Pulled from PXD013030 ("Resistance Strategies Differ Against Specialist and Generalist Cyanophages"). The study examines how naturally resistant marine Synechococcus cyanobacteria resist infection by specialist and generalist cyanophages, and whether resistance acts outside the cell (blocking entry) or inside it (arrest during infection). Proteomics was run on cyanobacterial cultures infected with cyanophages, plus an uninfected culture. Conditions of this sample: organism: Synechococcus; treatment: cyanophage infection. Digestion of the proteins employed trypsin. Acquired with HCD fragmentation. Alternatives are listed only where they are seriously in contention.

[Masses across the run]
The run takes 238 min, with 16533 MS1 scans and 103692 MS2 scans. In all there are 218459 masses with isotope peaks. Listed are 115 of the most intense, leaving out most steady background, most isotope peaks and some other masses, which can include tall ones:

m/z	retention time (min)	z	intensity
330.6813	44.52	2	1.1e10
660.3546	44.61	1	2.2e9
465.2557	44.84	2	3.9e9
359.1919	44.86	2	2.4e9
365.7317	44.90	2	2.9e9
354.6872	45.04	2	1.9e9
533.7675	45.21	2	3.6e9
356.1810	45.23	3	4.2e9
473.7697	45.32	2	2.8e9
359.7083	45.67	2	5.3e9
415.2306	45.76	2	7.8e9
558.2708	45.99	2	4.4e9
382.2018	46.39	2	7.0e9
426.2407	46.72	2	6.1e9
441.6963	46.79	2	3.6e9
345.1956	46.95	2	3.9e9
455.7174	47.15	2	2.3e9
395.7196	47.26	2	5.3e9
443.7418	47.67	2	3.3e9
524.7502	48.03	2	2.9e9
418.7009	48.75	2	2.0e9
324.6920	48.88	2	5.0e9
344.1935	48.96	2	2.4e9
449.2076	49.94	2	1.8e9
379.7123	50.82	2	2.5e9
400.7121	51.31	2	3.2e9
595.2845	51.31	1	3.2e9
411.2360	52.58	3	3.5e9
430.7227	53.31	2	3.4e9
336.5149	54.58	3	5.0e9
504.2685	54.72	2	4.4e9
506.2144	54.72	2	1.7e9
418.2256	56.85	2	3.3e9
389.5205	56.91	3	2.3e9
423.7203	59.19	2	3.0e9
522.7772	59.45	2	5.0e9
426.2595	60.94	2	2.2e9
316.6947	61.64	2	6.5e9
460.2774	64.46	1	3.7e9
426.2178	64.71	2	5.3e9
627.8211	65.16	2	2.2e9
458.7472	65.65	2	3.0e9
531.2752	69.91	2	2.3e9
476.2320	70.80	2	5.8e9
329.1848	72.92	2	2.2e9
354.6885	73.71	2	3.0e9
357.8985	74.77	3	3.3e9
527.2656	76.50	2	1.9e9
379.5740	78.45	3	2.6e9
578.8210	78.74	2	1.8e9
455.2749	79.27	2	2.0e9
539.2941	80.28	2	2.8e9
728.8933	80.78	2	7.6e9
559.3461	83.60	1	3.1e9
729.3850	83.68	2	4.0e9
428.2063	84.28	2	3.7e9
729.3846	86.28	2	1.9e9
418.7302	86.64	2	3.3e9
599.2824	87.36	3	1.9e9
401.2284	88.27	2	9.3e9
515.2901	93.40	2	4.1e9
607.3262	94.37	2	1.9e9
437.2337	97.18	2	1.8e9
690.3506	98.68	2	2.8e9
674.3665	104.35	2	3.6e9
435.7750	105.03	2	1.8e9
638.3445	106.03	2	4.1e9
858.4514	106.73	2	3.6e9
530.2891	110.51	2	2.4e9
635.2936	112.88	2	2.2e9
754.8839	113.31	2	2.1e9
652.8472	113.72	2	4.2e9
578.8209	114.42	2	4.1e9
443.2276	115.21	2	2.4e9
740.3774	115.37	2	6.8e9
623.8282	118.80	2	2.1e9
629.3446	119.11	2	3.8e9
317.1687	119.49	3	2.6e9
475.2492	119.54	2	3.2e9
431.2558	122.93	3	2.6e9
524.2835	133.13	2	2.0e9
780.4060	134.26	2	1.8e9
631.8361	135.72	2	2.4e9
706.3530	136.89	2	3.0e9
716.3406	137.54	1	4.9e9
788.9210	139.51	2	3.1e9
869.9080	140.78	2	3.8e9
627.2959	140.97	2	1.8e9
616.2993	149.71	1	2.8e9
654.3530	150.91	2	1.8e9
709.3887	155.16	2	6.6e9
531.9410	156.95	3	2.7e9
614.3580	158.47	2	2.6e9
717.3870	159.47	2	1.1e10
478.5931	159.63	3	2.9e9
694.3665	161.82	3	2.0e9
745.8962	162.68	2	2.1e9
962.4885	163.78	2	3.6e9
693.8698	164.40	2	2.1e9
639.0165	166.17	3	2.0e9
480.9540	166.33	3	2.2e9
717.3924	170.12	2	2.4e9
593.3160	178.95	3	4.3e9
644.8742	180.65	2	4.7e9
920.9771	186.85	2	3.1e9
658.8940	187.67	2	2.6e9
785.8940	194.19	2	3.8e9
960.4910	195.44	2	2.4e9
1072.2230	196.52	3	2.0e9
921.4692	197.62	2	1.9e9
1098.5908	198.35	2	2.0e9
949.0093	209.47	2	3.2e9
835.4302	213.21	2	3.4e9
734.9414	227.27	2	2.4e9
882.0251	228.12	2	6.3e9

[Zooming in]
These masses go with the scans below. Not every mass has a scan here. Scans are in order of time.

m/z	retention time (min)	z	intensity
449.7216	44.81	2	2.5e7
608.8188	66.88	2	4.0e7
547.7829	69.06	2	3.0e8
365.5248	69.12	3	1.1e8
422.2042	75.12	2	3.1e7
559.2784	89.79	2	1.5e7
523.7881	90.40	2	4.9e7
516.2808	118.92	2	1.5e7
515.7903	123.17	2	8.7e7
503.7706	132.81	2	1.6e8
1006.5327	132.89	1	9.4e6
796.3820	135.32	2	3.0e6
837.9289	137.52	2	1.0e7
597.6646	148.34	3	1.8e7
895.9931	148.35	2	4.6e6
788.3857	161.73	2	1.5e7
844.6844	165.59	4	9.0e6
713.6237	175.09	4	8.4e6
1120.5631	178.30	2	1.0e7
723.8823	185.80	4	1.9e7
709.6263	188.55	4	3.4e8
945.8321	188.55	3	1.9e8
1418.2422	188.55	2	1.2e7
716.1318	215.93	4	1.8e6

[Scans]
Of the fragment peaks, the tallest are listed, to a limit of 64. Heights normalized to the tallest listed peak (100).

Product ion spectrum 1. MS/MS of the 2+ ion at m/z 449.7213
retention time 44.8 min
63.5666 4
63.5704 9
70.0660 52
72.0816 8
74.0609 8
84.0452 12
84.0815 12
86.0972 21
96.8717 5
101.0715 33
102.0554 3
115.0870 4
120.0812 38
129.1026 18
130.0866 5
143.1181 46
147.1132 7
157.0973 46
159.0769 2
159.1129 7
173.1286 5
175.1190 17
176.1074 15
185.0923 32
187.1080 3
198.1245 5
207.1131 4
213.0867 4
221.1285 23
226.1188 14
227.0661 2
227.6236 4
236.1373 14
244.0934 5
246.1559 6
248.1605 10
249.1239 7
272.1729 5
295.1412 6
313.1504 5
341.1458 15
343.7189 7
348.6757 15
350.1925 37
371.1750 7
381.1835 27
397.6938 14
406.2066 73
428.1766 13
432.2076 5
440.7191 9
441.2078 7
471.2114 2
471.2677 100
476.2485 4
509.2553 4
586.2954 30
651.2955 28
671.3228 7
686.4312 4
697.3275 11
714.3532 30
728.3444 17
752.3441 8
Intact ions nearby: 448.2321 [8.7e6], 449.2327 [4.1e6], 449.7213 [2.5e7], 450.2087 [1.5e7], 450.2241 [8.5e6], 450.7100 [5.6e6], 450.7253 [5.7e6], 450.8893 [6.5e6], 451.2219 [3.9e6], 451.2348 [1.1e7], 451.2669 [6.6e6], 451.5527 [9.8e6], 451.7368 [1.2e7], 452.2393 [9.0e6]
Sequences that fit: {"SPQDPQAR": "99%"}
Marked peaks: 175.12 (y1), 246.16 (y2), 471.27 (y4), 236.14 (y4++), 586.30 (y5), 714.35 (y6), 406.21 (y7++), 185.09 (b2), 313.15 (b3), 428.18 (b4), 227.62 (y4-NH3++), 697.33 (y6-NH3), 348.68 (y6-H2O++), 397.69 (y7-NH3++), 295.14 (b3-H2O), 157.10 (a2), 440.72 (precursor-H2O++), 441.21 (precursor-NH3++), 198.12 (int PQ-CO), 213.09 (int DP), 226.12 (int PQ), 244.09 (int QD), 341.15 (int PQD), 70.07 (imm P), 84.05 (imm Q-NH3), 101.07 (imm Q)

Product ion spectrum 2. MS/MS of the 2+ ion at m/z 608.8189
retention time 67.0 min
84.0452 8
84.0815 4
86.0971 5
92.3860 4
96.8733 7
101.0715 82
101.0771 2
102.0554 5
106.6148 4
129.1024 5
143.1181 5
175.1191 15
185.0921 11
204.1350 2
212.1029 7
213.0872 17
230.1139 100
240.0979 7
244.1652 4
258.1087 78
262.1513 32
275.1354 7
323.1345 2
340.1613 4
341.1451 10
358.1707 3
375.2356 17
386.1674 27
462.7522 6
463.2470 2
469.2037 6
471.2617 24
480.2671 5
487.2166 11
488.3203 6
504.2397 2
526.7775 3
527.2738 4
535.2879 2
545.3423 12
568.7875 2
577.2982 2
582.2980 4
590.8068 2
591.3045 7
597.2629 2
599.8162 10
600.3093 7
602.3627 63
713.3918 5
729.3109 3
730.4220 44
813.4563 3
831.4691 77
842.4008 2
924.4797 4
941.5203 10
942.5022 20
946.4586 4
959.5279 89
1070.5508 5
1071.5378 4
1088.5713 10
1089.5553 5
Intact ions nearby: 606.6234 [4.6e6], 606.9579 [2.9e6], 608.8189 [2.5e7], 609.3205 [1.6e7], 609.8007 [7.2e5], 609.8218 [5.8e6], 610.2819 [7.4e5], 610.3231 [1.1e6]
Sequences that fit: {"(+57.02)-AEQTQGGLISR": "80%", "other": "20%"}
Marked peaks: 175.12 (y1), 262.15 (y2), 375.24 (y3), 488.32 (y4), 545.34 (y5), 602.36 (y6), 730.42 (y7), 831.47 (y8), 959.53 (y9), 480.27 (y9++), 1088.57 (y10), 258.11 (b2), 386.17 (b3), 487.22 (b4), 729.31 (b7), 842.40 (b8), 713.39 (y7-NH3), 813.46 (y8-H2O), 941.52 (y9-H2O), 942.50 (y9-NH3), 471.26 (y9-H2O++), 1070.55 (y10-H2O), 1071.54 (y10-NH3), 240.10 (b2-H2O), 469.20 (b4-H2O), 597.26 (b5-H2O), 101.07 (a1), 230.11 (a2), 358.17 (a3), 599.82 (precursor-H2O++), 600.31 (precursor-NH3++), 84.05 (imm E-H2O), 86.10 (imm L/I), 102.06 (imm E)

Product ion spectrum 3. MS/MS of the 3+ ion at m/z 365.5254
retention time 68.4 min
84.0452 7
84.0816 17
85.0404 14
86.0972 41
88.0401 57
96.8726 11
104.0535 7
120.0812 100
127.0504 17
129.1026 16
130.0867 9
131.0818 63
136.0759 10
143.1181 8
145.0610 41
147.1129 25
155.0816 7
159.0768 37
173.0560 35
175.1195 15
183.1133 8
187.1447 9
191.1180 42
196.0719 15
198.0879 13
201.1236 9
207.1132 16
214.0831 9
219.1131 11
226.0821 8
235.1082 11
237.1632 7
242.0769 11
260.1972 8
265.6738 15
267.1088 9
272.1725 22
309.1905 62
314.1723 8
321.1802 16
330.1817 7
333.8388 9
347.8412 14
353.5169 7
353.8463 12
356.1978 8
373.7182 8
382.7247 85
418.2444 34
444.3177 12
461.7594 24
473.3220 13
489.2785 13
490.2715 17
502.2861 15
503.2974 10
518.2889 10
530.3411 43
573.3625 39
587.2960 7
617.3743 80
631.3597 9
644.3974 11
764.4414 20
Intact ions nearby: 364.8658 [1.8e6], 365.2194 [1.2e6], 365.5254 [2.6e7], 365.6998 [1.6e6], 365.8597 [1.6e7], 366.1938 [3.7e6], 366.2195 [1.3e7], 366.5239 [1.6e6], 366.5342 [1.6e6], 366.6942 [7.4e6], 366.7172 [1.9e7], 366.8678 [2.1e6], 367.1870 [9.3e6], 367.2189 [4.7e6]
Sequences that fit: {"DGSAFSGGLRK": "99%"}
Marked peaks: 147.11 (y1), 473.32 (y4), 237.16 (y4++), 530.34 (y5), 265.67 (y5++), 617.37 (y6), 309.19 (y6++), 764.44 (y7), 382.72 (y7++), 418.24 (y8++), 461.76 (y9++), 490.27 (y10++), 173.06 (b2), 129.10 (y1-H2O), 130.09 (y1-NH3), 373.72 (y7-H2O++), 242.08 (b3-H2O), 88.04 (a1), 145.06 (a2), 131.08 (int SA-CO), 159.08 (int SA), 191.12 (int AF-CO), 207.11 (int FS-CO), 219.11 (int AF), 235.11 (int FS), 84.08 (imm K-NH3), 86.10 (imm L/I), 120.08 (imm F)

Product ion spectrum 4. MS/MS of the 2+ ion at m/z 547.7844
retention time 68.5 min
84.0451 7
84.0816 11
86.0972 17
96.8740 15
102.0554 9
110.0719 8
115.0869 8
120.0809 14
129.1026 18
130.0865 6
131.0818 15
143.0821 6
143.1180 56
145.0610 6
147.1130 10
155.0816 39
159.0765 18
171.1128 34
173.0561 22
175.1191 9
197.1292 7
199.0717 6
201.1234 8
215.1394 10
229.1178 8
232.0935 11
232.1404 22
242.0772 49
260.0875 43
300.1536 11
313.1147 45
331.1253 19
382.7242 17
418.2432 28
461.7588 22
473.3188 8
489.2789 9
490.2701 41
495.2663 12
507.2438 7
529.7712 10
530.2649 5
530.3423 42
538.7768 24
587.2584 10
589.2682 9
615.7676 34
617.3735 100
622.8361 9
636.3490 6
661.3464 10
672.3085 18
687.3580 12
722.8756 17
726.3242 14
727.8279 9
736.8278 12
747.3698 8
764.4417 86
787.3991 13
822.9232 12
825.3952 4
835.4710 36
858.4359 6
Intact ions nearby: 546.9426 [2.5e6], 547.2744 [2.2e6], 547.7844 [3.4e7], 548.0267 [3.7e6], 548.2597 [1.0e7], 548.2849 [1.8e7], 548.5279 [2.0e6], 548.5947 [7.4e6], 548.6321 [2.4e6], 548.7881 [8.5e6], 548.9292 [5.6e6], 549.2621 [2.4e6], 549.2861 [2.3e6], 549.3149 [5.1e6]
The same neutral mass as scan 3, at another charge and at about the same time. Recurring here: that scan's y4, y5, y6, y7, y7++, y8++, y9++ and y10++.
Sequences that fit: {"DGSAFSGGLRK": "99%"}
Marked peaks: 147.11 (y1), 473.32 (y4), 530.34 (y5), 617.37 (y6), 764.44 (y7), 382.72 (y7++), 835.47 (y8), 418.24 (y8++), 461.76 (y9++), 490.27 (y10++), 173.06 (b2), 260.09 (b3), 331.13 (b4), 129.10 (y1-H2O), 130.09 (y1-NH3), 242.08 (b3-H2O), 313.11 (b4-H2O), 145.06 (a2), 232.09 (a3), 538.78 (precursor-H2O++), 131.08 (int SA-CO), 143.12 (int GL-CO), 159.08 (int SA), 171.11 (int GL), 84.08 (imm K-NH3), 86.10 (imm L/I), 120.08 (imm F)

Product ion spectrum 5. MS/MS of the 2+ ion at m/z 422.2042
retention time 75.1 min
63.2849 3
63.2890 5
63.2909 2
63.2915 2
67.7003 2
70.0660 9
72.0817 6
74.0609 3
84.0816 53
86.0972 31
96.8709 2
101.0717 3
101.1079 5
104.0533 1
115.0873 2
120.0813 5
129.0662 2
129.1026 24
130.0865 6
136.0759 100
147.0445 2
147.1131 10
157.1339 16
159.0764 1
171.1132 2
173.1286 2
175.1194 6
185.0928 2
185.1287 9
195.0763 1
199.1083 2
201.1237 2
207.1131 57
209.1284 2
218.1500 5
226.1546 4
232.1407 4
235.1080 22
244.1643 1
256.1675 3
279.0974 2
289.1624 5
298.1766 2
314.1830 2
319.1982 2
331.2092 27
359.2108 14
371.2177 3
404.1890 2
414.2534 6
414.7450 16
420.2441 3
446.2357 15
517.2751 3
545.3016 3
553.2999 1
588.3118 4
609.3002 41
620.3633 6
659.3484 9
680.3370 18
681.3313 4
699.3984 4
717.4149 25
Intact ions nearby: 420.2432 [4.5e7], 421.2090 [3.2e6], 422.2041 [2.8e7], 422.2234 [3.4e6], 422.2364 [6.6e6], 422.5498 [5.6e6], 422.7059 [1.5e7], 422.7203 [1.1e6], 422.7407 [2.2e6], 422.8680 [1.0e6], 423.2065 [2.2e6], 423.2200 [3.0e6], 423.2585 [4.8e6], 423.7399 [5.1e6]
Sequences that fit: {"YAYDVGR": "99%"}
Marked peaks: 175.12 (y1), 232.14 (y2), 331.21 (y3), 446.24 (y4), 609.30 (y5), 680.34 (y6), 235.11 (b2), 314.18 (y3-NH3), 207.11 (a2), 279.10 (int YD), 72.08 (imm V), 136.08 (imm Y)

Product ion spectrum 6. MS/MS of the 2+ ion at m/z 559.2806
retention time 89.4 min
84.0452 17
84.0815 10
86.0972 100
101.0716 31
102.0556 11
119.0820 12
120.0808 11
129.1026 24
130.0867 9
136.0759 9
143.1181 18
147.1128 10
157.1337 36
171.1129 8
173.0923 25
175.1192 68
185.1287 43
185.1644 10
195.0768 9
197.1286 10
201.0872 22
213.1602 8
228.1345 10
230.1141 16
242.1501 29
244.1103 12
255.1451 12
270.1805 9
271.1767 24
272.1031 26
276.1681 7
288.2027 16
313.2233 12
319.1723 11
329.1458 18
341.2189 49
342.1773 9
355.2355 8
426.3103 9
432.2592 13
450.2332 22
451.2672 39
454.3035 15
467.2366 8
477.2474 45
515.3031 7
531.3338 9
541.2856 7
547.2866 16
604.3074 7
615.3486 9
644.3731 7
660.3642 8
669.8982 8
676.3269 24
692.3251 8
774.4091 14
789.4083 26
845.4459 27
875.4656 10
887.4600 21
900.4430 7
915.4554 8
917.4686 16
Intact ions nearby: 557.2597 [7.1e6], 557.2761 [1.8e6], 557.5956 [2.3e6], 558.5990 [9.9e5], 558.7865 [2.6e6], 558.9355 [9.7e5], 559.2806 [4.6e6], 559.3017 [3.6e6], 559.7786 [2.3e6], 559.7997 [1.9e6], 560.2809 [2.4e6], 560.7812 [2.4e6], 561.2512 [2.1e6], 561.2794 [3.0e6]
Sequences that fit: {"AEQLEDLGSR": "99%"}
Marked peaks: 175.12 (y1), 319.17 (y3), 432.26 (y4), 547.29 (y5), 676.33 (y6), 789.41 (y7), 917.47 (y8), 201.09 (b2), 329.15 (b3), 900.44 (y8-NH3), 450.23 (y8-H2O++), 173.09 (a2), 84.05 (imm E-H2O), 86.10 (imm L/I), 101.07 (imm Q), 102.06 (imm E)

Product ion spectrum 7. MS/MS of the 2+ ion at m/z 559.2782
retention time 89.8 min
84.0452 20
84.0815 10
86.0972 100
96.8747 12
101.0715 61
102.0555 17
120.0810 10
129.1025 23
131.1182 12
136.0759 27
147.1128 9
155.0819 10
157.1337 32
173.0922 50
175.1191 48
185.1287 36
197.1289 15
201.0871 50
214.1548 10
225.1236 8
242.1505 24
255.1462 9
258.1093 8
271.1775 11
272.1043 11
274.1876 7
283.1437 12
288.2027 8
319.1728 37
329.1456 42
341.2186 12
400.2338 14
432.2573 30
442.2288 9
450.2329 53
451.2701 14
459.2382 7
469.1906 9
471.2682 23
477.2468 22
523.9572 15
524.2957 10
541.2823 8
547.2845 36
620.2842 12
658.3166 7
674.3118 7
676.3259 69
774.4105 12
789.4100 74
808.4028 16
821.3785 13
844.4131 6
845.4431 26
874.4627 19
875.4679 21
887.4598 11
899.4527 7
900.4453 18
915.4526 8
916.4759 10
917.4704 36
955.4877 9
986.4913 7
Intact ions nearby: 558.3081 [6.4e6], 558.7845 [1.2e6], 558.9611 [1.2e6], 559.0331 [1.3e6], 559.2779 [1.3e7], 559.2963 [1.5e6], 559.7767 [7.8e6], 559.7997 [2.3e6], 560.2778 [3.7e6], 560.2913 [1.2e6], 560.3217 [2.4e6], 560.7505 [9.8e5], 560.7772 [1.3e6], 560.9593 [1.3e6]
The same precursor as scan 6 and at about the same time. The peaks in common include scan 6's b3, y1, y3, y4, y5, y6, y7 and y8.
Sequences that fit: {"AEQLEDLGSR": "99%"}
Marked peaks: 175.12 (y1), 319.17 (y3), 432.26 (y4), 547.28 (y5), 676.33 (y6), 789.41 (y7), 917.47 (y8), 459.24 (y8++), 201.09 (b2), 329.15 (b3), 442.23 (b4), 658.32 (y6-H2O), 899.45 (y8-H2O), 900.45 (y8-NH3), 450.23 (y8-H2O++), 173.09 (a2), 214.15 (int QL-CO), 242.15 (int QL), 258.11 (int EQ), 84.05 (imm E-H2O), 86.10 (imm L/I), 101.07 (imm Q), 102.06 (imm E)

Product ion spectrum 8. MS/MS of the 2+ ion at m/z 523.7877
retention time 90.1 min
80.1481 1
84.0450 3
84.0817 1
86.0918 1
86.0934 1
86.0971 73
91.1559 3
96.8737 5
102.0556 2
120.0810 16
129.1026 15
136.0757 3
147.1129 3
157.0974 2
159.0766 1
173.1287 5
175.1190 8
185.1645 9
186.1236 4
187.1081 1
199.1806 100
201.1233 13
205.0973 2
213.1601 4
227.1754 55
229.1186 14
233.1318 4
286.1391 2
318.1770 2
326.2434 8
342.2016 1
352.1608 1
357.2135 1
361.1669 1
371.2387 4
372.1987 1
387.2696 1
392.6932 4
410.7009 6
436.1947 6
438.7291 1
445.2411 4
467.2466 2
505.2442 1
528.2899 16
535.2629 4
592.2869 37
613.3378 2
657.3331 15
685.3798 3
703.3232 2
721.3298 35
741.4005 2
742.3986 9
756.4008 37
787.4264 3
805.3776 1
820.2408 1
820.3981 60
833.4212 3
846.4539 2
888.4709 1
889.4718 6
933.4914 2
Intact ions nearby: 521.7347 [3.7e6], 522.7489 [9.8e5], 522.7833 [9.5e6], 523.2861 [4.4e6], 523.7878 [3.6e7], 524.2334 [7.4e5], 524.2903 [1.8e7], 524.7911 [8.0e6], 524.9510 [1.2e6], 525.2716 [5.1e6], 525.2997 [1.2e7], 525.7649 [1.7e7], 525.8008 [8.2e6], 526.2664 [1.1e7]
Sequences that fit: {"LIVEGVNM(+15.99)R": "99%"}
Marked peaks: 175.12 (y1), 436.19 (y3), 535.26 (y4), 592.29 (y5), 721.33 (y6), 361.17 (y6++), 820.40 (y7), 410.70 (y7++), 933.49 (y8), 467.25 (y8++), 227.18 (b2), 326.24 (b3), 372.20 (y3-CH4SO), 528.29 (y5-CH4SO), 657.33 (y6-CH4SO), 703.32 (y6-H2O), 352.16 (y6-H2O++), 756.40 (y7-CH4SO), 199.18 (a2), 129.10 (int GV-CO), 157.10 (int GV), 185.16 (int IV-CO), 201.12 (int VE-CO), 213.16 (int IV), 229.12 (int VE), 286.14 (int VEG), 342.20 (int IVE), 84.05 (imm E-H2O), 86.10 (imm L/I), 102.06 (imm E)

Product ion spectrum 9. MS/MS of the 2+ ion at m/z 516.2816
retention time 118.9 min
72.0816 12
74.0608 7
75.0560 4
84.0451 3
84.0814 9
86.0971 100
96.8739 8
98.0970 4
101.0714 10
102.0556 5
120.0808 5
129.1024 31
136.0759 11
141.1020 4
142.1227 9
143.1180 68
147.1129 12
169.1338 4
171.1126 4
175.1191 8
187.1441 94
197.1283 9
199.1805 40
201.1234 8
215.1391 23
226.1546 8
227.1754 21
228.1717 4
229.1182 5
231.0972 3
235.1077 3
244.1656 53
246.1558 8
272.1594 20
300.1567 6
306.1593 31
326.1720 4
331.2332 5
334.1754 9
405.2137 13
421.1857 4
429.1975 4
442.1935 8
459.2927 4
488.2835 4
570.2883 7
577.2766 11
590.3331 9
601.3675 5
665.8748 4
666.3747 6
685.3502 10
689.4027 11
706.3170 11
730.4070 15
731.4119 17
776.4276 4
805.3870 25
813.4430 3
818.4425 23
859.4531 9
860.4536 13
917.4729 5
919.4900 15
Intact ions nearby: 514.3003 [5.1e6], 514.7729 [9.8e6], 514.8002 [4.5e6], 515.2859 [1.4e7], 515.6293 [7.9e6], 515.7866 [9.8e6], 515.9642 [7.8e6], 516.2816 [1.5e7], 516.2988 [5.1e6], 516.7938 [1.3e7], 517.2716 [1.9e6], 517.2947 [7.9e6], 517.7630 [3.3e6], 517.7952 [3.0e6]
Against scan 8, this peptide measures about 15.01 Da lighter. Recurring here: scan 8's b2 and y1. Moved by the same mass: that scan's y3 to 421.19, y5 to 577.28, y6 to 706.32, y7 to 805.39.
Sequences that fit: {"LIVEGVN(+0.98)MR": "99%"}
Marked peaks: 175.12 (y1), 306.16 (y2), 421.19 (y3), 577.28 (y5), 706.32 (y6), 805.39 (y7), 227.18 (b2), 199.18 (a2), 72.08 (imm V), 84.05 (imm E-H2O), 86.10 (imm L/I), 102.06 (imm E)

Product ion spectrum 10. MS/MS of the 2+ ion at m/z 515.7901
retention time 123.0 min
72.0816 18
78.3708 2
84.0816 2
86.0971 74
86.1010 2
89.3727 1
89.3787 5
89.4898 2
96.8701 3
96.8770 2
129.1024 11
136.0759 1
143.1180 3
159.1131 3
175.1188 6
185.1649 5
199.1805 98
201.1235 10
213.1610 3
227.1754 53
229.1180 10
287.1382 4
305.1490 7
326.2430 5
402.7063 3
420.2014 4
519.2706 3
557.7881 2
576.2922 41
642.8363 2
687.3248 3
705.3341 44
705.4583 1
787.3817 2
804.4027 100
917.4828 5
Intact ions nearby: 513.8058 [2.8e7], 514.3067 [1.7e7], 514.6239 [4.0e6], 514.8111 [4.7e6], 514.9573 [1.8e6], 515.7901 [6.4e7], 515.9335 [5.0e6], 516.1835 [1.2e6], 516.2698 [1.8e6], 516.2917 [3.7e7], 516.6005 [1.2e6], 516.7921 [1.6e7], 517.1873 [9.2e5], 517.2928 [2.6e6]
Relative to scan 9, the neutral mass is about 0.98 Da lighter. Recurring here: scan 9's b2 and y1. Shifted by that mass: that scan's y3 to 420.20, y5 to 576.29, y6 to 705.33, y7 to 804.40.
Sequences that fit: {"LIVEGVNMR": "99%"}
Marked peaks: 175.12 (y1), 420.20 (y3), 519.27 (y4), 576.29 (y5), 705.33 (y6), 804.40 (y7), 402.71 (y7++), 917.48 (y8), 227.18 (b2), 326.24 (b3), 687.32 (y6-H2O), 787.38 (y7-NH3), 199.18 (a2), 185.16 (int IV-CO), 201.12 (int VE-CO), 213.16 (int IV), 229.12 (int VE), 72.08 (imm V), 86.10 (imm L/I)

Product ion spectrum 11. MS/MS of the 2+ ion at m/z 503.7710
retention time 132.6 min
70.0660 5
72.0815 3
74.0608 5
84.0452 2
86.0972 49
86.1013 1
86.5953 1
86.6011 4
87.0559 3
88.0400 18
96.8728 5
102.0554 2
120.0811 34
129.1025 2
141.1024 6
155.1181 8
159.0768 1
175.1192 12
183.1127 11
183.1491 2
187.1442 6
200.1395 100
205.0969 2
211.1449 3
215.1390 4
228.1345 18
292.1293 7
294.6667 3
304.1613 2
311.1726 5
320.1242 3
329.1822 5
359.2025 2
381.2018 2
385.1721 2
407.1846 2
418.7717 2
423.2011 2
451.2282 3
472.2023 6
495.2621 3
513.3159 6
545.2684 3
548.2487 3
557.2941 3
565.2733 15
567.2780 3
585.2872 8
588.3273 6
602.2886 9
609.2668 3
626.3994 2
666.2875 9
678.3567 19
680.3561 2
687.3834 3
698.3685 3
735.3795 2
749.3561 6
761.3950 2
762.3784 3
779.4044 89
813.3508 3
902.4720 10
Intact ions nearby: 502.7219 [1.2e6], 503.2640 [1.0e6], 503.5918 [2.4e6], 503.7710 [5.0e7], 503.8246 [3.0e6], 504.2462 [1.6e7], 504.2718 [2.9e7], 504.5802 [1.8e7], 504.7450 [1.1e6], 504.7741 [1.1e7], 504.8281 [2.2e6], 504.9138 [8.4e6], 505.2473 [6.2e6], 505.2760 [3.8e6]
Sequences that fit: {"NITLNFER": "99%"}
Marked peaks: 175.12 (y1), 304.16 (y2), 451.23 (y3), 565.27 (y4), 678.36 (y5), 779.40 (y6), 228.13 (b2), 329.18 (b3), 548.25 (y4-NH3), 761.40 (y6-H2O), 762.38 (y6-NH3), 381.20 (y6-H2O++), 311.17 (b3-H2O), 87.06 (a1), 200.14 (a2), 187.14 (int IT-CO), 215.14 (int IT), 74.06 (imm T), 84.05 (imm E-H2O), 86.10 (imm L/I), 102.06 (imm E), 120.08 (imm F)
Likely interfering peptide: SPTGEIIFGGETM(+15.99)R [z=3] - 423.20 (y3), 472.20 (b5), 585.29 (b6), 609.27 (y5), 666.29 (y6), 698.37 (b7), 813.35 (y7)

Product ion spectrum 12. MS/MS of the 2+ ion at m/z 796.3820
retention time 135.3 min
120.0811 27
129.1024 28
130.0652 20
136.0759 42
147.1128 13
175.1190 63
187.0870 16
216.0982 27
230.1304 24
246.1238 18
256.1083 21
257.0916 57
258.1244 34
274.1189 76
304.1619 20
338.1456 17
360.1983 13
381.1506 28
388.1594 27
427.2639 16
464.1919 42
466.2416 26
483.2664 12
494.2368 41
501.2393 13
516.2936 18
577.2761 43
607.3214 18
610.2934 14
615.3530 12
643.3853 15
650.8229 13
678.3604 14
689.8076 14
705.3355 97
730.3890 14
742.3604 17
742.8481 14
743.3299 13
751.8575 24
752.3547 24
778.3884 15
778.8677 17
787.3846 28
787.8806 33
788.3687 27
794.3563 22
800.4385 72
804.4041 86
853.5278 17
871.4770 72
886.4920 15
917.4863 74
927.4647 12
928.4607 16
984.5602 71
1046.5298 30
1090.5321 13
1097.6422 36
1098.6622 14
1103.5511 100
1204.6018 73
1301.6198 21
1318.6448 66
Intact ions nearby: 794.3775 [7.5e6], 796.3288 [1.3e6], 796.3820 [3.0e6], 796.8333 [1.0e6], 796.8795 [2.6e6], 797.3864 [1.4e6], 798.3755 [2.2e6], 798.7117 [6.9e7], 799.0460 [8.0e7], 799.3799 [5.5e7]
Sequences that fit: {"AW(+15.99)NTGELVQLC(+57.02)ER": "75%", "other": "25%"}
Marked peaks: 175.12 (y1), 304.16 (y2), 464.19 (y3), 577.28 (y4), 705.34 (y5), 804.40 (y6), 917.49 (y7), 1046.53 (y8), 1103.55 (y9), 1204.60 (y10), 1318.64 (y11), 274.12 (b2), 388.16 (b3), 1301.62 (y11-NH3), 650.82 (y11-H2O++), 751.86 (y12-H2O++), 752.35 (y12-NH3++), 256.11 (b2-H2O), 246.12 (a2), 216.10 (int NT)

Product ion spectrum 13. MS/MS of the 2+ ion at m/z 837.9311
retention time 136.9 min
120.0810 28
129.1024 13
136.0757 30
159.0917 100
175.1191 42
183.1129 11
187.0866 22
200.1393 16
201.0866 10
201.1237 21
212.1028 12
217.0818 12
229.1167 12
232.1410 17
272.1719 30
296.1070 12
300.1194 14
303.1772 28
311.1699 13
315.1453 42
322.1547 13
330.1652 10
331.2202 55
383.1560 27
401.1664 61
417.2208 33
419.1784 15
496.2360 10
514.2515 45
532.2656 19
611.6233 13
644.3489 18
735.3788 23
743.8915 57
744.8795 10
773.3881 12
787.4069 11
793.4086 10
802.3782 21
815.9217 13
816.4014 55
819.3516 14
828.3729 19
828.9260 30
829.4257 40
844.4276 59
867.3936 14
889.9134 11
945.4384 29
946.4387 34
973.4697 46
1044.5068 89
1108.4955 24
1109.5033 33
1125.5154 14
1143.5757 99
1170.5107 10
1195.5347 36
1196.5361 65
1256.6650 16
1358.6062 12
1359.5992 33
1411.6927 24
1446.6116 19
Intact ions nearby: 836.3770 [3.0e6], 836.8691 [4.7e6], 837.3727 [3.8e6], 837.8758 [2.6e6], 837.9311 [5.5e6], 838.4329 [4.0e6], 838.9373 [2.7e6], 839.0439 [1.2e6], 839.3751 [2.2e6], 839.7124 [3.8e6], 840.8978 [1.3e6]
Sequences that fit: {"STPNVINFVGAEDRR": "90%"}
Marked peaks: 175.12 (y1), 331.22 (y2), 532.27 (y9++), 743.89 (y13++), 735.38 (y13-NH3++), 383.16 (b4-NH3), 828.93 (precursor-H2O++), 829.43 (precursor-NH3++), 120.08 (imm F)
Likely interfering peptide: GAWYSYEGDNIGQGR [z=2] - 232.14 (y2), 315.15 (b3), 417.22 (y4), 644.35 (y6), 816.40 (y8), 945.44 (y9), 1108.50 (y10), 1195.53 (y11), 1358.61 (y12)

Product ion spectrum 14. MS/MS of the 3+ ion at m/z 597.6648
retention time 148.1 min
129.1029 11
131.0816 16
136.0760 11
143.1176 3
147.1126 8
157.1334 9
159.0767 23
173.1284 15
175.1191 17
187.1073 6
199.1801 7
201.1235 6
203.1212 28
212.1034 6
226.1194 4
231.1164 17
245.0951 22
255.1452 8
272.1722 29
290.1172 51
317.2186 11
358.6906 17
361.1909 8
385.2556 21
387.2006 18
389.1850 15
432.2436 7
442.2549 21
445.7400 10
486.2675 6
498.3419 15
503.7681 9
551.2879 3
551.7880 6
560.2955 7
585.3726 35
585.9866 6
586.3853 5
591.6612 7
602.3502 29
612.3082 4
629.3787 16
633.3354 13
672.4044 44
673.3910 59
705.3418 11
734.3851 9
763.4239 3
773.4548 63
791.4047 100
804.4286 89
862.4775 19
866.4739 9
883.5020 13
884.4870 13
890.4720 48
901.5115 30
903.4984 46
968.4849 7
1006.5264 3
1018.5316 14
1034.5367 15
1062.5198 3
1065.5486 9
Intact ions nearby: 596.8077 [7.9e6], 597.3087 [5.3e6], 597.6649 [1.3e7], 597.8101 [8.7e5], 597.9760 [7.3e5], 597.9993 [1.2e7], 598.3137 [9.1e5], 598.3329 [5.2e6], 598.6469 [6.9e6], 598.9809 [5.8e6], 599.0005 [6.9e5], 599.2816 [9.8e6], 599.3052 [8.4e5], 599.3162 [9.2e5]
Sequences that fit: {"RIESFTGVQTSSLLPR": "99%"}
Marked peaks: 175.12 (y1), 272.17 (y2), 385.26 (y3), 498.34 (y4), 585.37 (y5), 672.40 (y6), 773.45 (y7), 901.51 (y8), 486.27 (b4), 633.34 (b5), 734.39 (b6), 791.40 (b7), 890.47 (b8), 445.74 (b8++), 1018.53 (b9), 560.30 (b10++), 255.15 (y2-NH3), 883.50 (y8-H2O), 884.49 (y8-NH3), 442.25 (y8-H2O++), 358.69 (b6-H2O++), 387.20 (b7-H2O++), 551.29 (b10-H2O++), 862.48 (a8), 591.66 (precursor-H2O+++), 131.08 (int TG-CO), 159.08 (int TG), 173.13 (int SL-CO), 201.12 (int SL)

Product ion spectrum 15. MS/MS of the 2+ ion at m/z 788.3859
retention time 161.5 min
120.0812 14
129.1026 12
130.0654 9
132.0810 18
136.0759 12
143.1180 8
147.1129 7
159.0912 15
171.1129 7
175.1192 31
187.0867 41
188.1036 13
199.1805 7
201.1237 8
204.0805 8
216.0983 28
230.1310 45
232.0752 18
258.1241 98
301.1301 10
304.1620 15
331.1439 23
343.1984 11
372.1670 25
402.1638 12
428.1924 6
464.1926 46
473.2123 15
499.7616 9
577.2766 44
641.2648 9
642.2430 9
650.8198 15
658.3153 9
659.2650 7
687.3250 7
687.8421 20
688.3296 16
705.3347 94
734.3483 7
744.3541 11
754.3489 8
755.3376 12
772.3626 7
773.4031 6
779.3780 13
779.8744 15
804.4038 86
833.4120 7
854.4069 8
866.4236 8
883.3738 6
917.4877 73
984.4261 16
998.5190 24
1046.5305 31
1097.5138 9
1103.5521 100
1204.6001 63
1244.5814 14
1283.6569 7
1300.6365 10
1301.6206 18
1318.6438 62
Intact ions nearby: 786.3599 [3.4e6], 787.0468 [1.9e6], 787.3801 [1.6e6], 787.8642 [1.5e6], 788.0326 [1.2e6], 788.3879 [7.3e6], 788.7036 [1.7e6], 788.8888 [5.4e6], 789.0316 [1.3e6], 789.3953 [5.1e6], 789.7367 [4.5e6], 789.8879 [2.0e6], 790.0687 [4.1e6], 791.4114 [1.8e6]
Sequences that fit: {"AWNTGELVQLC(+57.02)ER": "99%"}
Marked peaks: 175.12 (y1), 304.16 (y2), 464.19 (y3), 577.28 (y4), 705.33 (y5), 804.40 (y6), 917.49 (y7), 1046.53 (y8), 1103.55 (y9), 1204.60 (y10), 1318.64 (y11), 258.12 (b2), 372.17 (b3), 473.21 (b4), 772.36 (b7), 687.33 (y5-H2O), 1300.64 (y11-H2O), 1301.62 (y11-NH3), 650.82 (y11-H2O++), 744.35 (y12-NH3++), 641.26 (b6-H2O), 754.35 (b7-H2O), 755.34 (b7-NH3), 854.41 (b8-NH3), 230.13 (a2), 779.38 (precursor-H2O++), 779.87 (precursor-NH3++), 188.10 (int NT-CO), 216.10 (int NT), 301.13 (int WN), 402.16 (int NTGE), 159.09 (imm W)

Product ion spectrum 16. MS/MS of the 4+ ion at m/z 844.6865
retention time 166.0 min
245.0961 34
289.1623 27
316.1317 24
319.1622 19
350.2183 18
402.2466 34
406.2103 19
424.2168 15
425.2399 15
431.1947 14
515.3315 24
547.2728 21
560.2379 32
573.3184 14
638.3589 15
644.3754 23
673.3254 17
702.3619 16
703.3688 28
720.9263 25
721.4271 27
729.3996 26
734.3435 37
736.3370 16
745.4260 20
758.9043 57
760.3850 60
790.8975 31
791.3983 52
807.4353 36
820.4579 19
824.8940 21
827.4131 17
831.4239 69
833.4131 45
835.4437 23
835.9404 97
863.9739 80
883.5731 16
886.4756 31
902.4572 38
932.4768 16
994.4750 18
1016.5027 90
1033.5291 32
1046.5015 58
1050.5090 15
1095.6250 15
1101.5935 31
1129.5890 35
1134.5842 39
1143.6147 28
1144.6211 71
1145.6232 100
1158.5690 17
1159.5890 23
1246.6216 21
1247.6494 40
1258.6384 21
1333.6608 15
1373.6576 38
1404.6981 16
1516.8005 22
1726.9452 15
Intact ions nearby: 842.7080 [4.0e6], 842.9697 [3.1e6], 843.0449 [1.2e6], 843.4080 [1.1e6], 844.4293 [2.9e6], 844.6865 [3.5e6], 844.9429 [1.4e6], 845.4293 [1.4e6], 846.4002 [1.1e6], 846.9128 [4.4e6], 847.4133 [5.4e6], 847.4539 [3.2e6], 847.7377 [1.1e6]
Sequences that fit: {"VLHLVEKPEQDDLPLPM(+15.99)ASSLC(+57.02)NQEIINR at M+1": "95%"}
Marked peaks: 289.16 (y2), 402.25 (y3), 515.33 (y4), 644.38 (y5), 886.48 (y7), 1046.50 (y8), 1159.59 (y9), 1246.62 (y10), 1333.66 (y11), 1404.70 (y12), 824.89 (y14++), 791.40 (y27++++), 350.22 (b3), 702.36 (b12++), 1516.80 (b13), 758.90 (b13++), 807.44 (b14++), 1726.95 (b15), 863.97 (b15++), 316.13 (int PM(+15.99)A)

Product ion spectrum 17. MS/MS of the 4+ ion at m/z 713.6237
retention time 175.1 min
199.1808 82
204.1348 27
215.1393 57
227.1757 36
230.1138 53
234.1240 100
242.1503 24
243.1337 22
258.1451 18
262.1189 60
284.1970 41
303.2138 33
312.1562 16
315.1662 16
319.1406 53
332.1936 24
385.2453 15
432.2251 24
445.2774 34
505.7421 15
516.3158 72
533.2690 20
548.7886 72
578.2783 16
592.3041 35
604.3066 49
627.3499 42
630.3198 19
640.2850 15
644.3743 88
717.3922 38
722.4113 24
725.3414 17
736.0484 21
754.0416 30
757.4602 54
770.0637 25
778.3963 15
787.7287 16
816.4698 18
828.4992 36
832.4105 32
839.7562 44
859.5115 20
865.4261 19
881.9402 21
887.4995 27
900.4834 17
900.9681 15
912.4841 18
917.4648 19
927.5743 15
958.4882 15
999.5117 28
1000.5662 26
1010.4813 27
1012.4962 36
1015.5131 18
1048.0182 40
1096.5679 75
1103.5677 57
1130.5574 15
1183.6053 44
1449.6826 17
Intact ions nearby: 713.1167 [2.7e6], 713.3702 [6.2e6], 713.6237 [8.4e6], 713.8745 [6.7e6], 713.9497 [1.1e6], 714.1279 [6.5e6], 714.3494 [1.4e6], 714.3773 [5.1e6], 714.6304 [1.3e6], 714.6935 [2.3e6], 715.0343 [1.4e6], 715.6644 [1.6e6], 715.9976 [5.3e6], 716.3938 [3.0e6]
Sequences that fit: {"NFGLLTPIEQHH(+15.99)AETYGVALQALQGK": "15%", "NFGLLTPIEQH(+15.99)HAETYGVALQALQGK": "15%", "NFGLLTP(+15.99)IEQHHAETYGVALQALQGK": "5%", "other": "65%"}
Marked peaks (top candidate): 204.13 (y2), 332.19 (y3), 445.28 (y4), 516.32 (y5), 644.37 (y6), 757.46 (y7), 828.50 (y8), 1103.57 (y20++), 736.05 (y20+++), 262.12 (b2), 319.14 (b3), 432.23 (b4), 1012.50 (b18++), 1048.02 (b19++), 315.17 (y3-NH3), 627.35 (y6-NH3), 1096.57 (b10-NH3), 234.12 (a2), 199.18 (int LL-CO), 215.14 (int LT), 227.18 (int LL), 242.15 (int LQ), 243.13 (int IE), 284.20 (int GLL), 385.25 (int GLLT)

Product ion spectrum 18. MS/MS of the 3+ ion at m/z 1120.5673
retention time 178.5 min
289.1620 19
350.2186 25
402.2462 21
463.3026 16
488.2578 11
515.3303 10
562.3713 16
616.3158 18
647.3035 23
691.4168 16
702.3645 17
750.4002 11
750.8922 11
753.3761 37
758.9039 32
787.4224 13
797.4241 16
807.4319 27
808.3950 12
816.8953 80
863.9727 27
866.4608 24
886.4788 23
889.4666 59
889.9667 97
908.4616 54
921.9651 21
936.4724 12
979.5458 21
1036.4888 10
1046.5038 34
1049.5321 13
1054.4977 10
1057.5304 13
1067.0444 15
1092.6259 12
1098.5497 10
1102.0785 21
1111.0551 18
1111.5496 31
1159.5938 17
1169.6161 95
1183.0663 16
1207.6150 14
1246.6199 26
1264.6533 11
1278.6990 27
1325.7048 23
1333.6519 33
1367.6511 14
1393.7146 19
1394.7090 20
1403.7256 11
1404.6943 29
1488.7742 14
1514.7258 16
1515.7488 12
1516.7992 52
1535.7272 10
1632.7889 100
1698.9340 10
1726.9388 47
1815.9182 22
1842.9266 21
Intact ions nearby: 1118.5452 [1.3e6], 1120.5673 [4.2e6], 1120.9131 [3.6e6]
Sequences that fit: {"VLHLVEKPEQDDLPLPMASSLC(+57.02)NQEIINR at M+1": "90%"}
Marked peaks: 289.16 (y2), 402.25 (y3), 515.33 (y4), 886.48 (y7), 1046.50 (y8), 1159.59 (y9), 1246.62 (y10), 1333.65 (y11), 1404.69 (y12), 1535.73 (y13), 1632.79 (y14), 816.90 (y14++), 1842.93 (y16), 921.97 (y16++), 1049.53 (y27+++), 350.22 (b3), 463.30 (b4), 562.37 (b5), 691.42 (b6), 1403.73 (b12), 702.36 (b12++), 1516.80 (b13), 758.90 (b13++), 807.43 (b14++), 1726.94 (b15), 863.97 (b15++), 1698.93 (a15)

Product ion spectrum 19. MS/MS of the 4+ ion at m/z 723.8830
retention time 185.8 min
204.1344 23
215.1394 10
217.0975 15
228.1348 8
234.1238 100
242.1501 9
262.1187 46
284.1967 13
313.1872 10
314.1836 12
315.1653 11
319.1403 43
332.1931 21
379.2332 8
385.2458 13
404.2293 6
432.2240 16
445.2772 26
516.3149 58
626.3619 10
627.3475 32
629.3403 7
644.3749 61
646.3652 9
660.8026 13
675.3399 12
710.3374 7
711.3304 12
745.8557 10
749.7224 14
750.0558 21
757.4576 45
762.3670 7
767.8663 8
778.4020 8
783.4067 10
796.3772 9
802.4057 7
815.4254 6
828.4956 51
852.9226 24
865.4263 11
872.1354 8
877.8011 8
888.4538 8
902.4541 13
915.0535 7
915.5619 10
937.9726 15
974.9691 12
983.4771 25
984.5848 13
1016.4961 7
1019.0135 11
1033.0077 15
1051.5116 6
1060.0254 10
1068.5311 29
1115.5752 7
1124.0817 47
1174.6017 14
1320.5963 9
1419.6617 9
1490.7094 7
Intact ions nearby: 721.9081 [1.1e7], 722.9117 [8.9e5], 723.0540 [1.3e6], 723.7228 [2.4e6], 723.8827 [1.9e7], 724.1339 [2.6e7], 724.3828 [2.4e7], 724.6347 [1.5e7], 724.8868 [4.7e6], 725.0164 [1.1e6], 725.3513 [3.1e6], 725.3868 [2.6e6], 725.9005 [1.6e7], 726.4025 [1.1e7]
Sequences that fit: {"NFGLLTPIEQH(+57.02)HAETYGVALQALQGK": "30%", "NFGLLTPIEQHH(+57.02)AETYGVALQALQGK": "30%", "NFGLLTPIE(+57.02)QHHAETYGVALQALQGK": "5%", "NFGLLTPIEQHHAE(+57.02)TYGVALQALQGK": "5%", "other": "30%"}
Marked peaks (top candidate): 204.13 (y2), 332.19 (y3), 445.28 (y4), 516.31 (y5), 644.37 (y6), 757.46 (y7), 379.23 (y7++), 828.50 (y8), 984.58 (y10), 1019.01 (y18++), 1124.08 (y20++), 749.72 (y20+++), 1174.60 (y21++), 783.41 (y21+++), 877.80 (y24+++), 262.12 (b2), 319.14 (b3), 432.22 (b4), 983.48 (b17++), 1033.01 (b18++), 1068.53 (b19++), 314.18 (y3-H2O), 315.17 (y3-NH3), 627.35 (y6-NH3), 1115.58 (y20-NH3++), 974.97 (b17-NH3++), 1060.03 (b19-NH3++), 234.12 (a2), 404.23 (a4), 215.14 (int LT), 228.13 (int GVA), 242.15 (int LQ), 284.20 (int GLL), 313.19 (int ALQ), 385.25 (int GLLT), 750.06 (y20+++ M+1)

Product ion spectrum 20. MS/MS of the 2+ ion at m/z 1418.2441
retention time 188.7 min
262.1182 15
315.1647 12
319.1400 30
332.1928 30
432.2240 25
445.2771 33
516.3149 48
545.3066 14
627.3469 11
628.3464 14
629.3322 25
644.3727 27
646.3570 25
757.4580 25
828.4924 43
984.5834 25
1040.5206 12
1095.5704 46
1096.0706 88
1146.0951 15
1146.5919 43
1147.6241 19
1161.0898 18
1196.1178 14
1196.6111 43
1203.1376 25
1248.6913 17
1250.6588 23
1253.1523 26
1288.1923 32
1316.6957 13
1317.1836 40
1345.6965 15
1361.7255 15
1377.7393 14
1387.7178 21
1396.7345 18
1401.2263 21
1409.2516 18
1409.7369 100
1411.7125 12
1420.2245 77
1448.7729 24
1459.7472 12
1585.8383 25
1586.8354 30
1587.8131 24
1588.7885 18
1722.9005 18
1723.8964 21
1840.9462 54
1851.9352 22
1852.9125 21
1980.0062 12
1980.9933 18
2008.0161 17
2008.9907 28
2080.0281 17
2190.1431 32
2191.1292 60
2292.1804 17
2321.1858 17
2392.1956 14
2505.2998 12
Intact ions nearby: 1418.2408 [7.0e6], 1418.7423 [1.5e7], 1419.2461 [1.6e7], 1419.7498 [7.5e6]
Sequences that fit: {"NFGLLTPIEQHHAETYGVALQALQGK": "99%"}
Marked peaks: 332.19 (y3), 445.28 (y4), 516.31 (y5), 644.37 (y6), 757.46 (y7), 828.49 (y8), 984.58 (y10), 1248.69 (y12), 1377.74 (y13), 1448.77 (y14), 1585.84 (y15), 1722.90 (y16), 1980.01 (y18), 2190.14 (y20), 1095.57 (y20++), 1146.10 (y21++), 262.12 (b2), 319.14 (b3), 432.22 (b4), 545.31 (b5), 646.36 (b6), 1250.66 (b11), 1387.72 (b12), 1587.81 (b14), 1851.94 (b16), 2008.02 (b18), 1196.12 (b22++), 1316.70 (b24++), 315.16 (y3-NH3), 627.35 (y6-NH3), 628.35 (b6-H2O), 629.33 (b6-NH3), 1409.25 (precursor-H2O++), 1409.74 (precursor-NH3++), 1096.07 (y20++ M+1), 1586.84 (y15 M+1), 1723.90 (y16 M+1), 1980.99 (y18 M+1), 2191.13 (y20 M+1)

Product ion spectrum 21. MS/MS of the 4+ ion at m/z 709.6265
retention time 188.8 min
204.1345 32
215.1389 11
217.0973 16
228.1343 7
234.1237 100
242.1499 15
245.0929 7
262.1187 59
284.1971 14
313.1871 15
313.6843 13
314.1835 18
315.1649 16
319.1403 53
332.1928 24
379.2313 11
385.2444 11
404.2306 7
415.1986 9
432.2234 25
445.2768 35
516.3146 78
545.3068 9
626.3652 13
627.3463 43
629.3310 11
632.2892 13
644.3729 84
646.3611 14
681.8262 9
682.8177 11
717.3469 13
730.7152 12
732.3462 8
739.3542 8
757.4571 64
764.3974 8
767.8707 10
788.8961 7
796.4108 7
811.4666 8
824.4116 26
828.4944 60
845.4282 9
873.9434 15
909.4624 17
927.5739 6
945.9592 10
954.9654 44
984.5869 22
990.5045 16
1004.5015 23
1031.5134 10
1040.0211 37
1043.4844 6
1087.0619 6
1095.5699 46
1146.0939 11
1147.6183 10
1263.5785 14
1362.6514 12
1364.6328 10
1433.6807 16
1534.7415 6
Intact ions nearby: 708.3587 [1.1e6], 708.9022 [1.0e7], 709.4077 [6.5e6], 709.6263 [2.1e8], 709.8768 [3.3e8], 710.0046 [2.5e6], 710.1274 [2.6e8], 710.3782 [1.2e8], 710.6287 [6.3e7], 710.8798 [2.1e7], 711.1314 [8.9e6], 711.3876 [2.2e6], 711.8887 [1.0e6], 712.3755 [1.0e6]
The same neutral mass as scan 20, at another charge and at about the same time. Shared peaks include scan 20's y4, y5, y6, y7, y8, y10, y20++ and y21++.
Sequences that fit: {"NFGLLTPIEQHHAETYGVALQALQGK": "99%"}
Marked peaks: 204.13 (y2), 332.19 (y3), 445.28 (y4), 516.31 (y5), 644.37 (y6), 757.46 (y7), 379.23 (y7++), 828.49 (y8), 984.59 (y10), 990.50 (y18++), 1095.57 (y20++), 730.72 (y20+++), 1146.09 (y21++), 764.40 (y21+++), 262.12 (b2), 319.14 (b3), 432.22 (b4), 545.31 (b5), 646.36 (b6), 954.97 (b17++), 1004.50 (b18++), 1040.02 (b19++), 314.18 (y3-H2O), 315.16 (y3-NH3), 627.35 (y6-NH3), 811.47 (y8-NH3), 1087.06 (y20-NH3++), 245.09 (b2-NH3), 415.20 (b4-NH3), 629.33 (b6-NH3), 945.96 (b17-H2O++), 1031.51 (b19-NH3++), 234.12 (a2), 404.23 (a4), 215.14 (int LT), 228.13 (int GVA), 242.15 (int LQ), 284.20 (int GLL), 313.19 (int ALQ), 385.24 (int GLLT)

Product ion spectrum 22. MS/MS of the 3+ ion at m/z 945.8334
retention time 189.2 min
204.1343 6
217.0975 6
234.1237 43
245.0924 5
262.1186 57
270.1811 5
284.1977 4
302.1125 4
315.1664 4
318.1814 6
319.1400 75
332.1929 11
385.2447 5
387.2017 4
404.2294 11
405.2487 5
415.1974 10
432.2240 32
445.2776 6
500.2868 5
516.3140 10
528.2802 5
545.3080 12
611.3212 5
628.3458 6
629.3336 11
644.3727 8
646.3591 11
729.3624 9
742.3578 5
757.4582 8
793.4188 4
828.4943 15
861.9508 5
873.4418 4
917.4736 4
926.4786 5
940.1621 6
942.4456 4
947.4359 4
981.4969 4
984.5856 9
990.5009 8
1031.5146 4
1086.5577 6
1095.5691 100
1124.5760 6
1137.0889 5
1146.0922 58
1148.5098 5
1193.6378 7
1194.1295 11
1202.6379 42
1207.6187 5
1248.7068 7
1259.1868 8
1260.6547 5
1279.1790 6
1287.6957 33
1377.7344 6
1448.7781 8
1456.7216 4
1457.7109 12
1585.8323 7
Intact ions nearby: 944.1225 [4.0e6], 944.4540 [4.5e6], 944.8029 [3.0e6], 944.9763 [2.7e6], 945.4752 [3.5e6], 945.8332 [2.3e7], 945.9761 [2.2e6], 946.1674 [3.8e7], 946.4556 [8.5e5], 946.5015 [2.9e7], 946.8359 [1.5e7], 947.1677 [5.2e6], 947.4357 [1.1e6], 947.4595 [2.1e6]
Same neutral mass as scan 21, at another charge and at about the same time. The peaks in common include that scan's y5, y6, y7, y8, y10, y18++, y20++ and y21++.
Sequences that fit: {"NFGLLTPIEQHHAETYGVALQALQGK": "99%"}
Marked peaks: 204.13 (y2), 332.19 (y3), 445.28 (y4), 516.31 (y5), 644.37 (y6), 757.46 (y7), 828.49 (y8), 984.59 (y10), 1377.73 (y13), 1448.78 (y14), 1585.83 (y15), 793.42 (y15++), 861.95 (y16++), 990.50 (y18++), 1095.57 (y20++), 1146.09 (y21++), 1202.64 (y22++), 1259.19 (y23++), 1287.70 (y24++), 262.12 (b2), 319.14 (b3), 432.22 (b4), 545.31 (b5), 646.36 (b6), 315.17 (y3-NH3), 917.47 (y17-NH3++), 981.50 (y18-H2O++), 1086.56 (y20-H2O++), 1137.09 (y21-H2O++), 1193.64 (y22-H2O++), 1194.13 (y22-NH3++), 1279.18 (y24-NH3++), 245.09 (b2-NH3), 302.11 (b3-NH3), 415.20 (b4-NH3), 528.28 (b5-NH3), 628.35 (b6-H2O), 629.33 (b6-NH3), 1031.51 (b19-NH3++), 234.12 (a2), 404.23 (a4), 940.16 (precursor-NH3+++), 284.20 (int GLL), 318.18 (int FGL), 385.24 (int GLLT)

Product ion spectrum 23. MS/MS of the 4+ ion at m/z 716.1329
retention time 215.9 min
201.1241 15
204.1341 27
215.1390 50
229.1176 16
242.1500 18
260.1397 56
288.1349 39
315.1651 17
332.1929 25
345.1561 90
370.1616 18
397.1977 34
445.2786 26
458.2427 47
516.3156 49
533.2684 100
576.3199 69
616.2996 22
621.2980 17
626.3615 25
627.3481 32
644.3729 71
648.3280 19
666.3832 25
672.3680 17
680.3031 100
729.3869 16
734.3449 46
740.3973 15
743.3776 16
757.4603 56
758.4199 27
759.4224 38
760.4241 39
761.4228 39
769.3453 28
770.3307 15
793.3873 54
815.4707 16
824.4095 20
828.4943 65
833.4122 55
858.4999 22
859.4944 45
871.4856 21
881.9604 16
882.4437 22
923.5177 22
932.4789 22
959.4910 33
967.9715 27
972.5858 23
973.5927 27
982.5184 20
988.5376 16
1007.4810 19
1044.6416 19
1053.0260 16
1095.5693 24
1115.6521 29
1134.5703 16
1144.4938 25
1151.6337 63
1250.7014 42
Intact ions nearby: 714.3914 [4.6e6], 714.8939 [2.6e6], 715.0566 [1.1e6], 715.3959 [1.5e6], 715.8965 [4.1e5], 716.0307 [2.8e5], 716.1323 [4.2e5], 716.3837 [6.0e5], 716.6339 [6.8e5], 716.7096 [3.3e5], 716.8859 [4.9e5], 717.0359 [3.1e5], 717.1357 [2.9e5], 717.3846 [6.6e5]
Sequences that fit: {"(+26.02)-NFGLLTPIEQHHAETYGVALQALQGK": "40%", "other": "60%"}
Marked peaks: 204.13 (y2), 332.19 (y3), 445.28 (y4), 516.32 (y5), 644.37 (y6), 757.46 (y7), 828.49 (y8), 1095.57 (y20++), 288.13 (b2), 345.16 (b3), 458.24 (b4), 672.37 (b6), 967.97 (b17++), 1053.03 (b19++), 315.17 (y3-NH3), 627.35 (y6-NH3), 260.14 (a2)

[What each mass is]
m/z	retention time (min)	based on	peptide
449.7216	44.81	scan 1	SPQDPQAR
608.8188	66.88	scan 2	(+57.02)-AEQTQGGLISR (uncertain)
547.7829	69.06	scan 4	DGSAFSGGLRK
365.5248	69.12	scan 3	DGSAFSGGLRK
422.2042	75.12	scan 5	YAYDVGR
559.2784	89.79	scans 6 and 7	AEQLEDLGSR
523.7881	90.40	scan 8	LIVEGVNM(+15.99)R
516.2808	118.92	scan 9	LIVEGVN(+0.98)MR
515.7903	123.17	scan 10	LIVEGVNMR
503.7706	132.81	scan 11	NITLNFER
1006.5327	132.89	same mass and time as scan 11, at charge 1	NITLNFER
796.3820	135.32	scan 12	AW(+15.99)NTGELVQLC(+57.02)ER (uncertain)
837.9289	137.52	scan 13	STPNVINFVGAEDRR
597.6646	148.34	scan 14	RIESFTGVQTSSLLPR
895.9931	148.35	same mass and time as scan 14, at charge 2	RIESFTGVQTSSLLPR
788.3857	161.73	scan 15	AWNTGELVQLC(+57.02)ER
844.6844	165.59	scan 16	VLHLVEKPEQDDLPLPM(+15.99)ASSLC(+57.02)NQEIINR at M+1
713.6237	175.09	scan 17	NFGLLTPIEQHH(+15.99)AETYGVALQALQGK (only a guess)
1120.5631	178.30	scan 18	VLHLVEKPEQDDLPLPMASSLC(+57.02)NQEIINR at M+1
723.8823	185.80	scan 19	NFGLLTPIEQH(+57.02)HAETYGVALQALQGK (only a guess)
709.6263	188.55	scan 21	NFGLLTPIEQHHAETYGVALQALQGK
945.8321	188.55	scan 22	NFGLLTPIEQHHAETYGVALQALQGK
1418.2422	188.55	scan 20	NFGLLTPIEQHHAETYGVALQALQGK
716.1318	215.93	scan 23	(+26.02)-NFGLLTPIEQHHAETYGVALQALQGK (only a guess)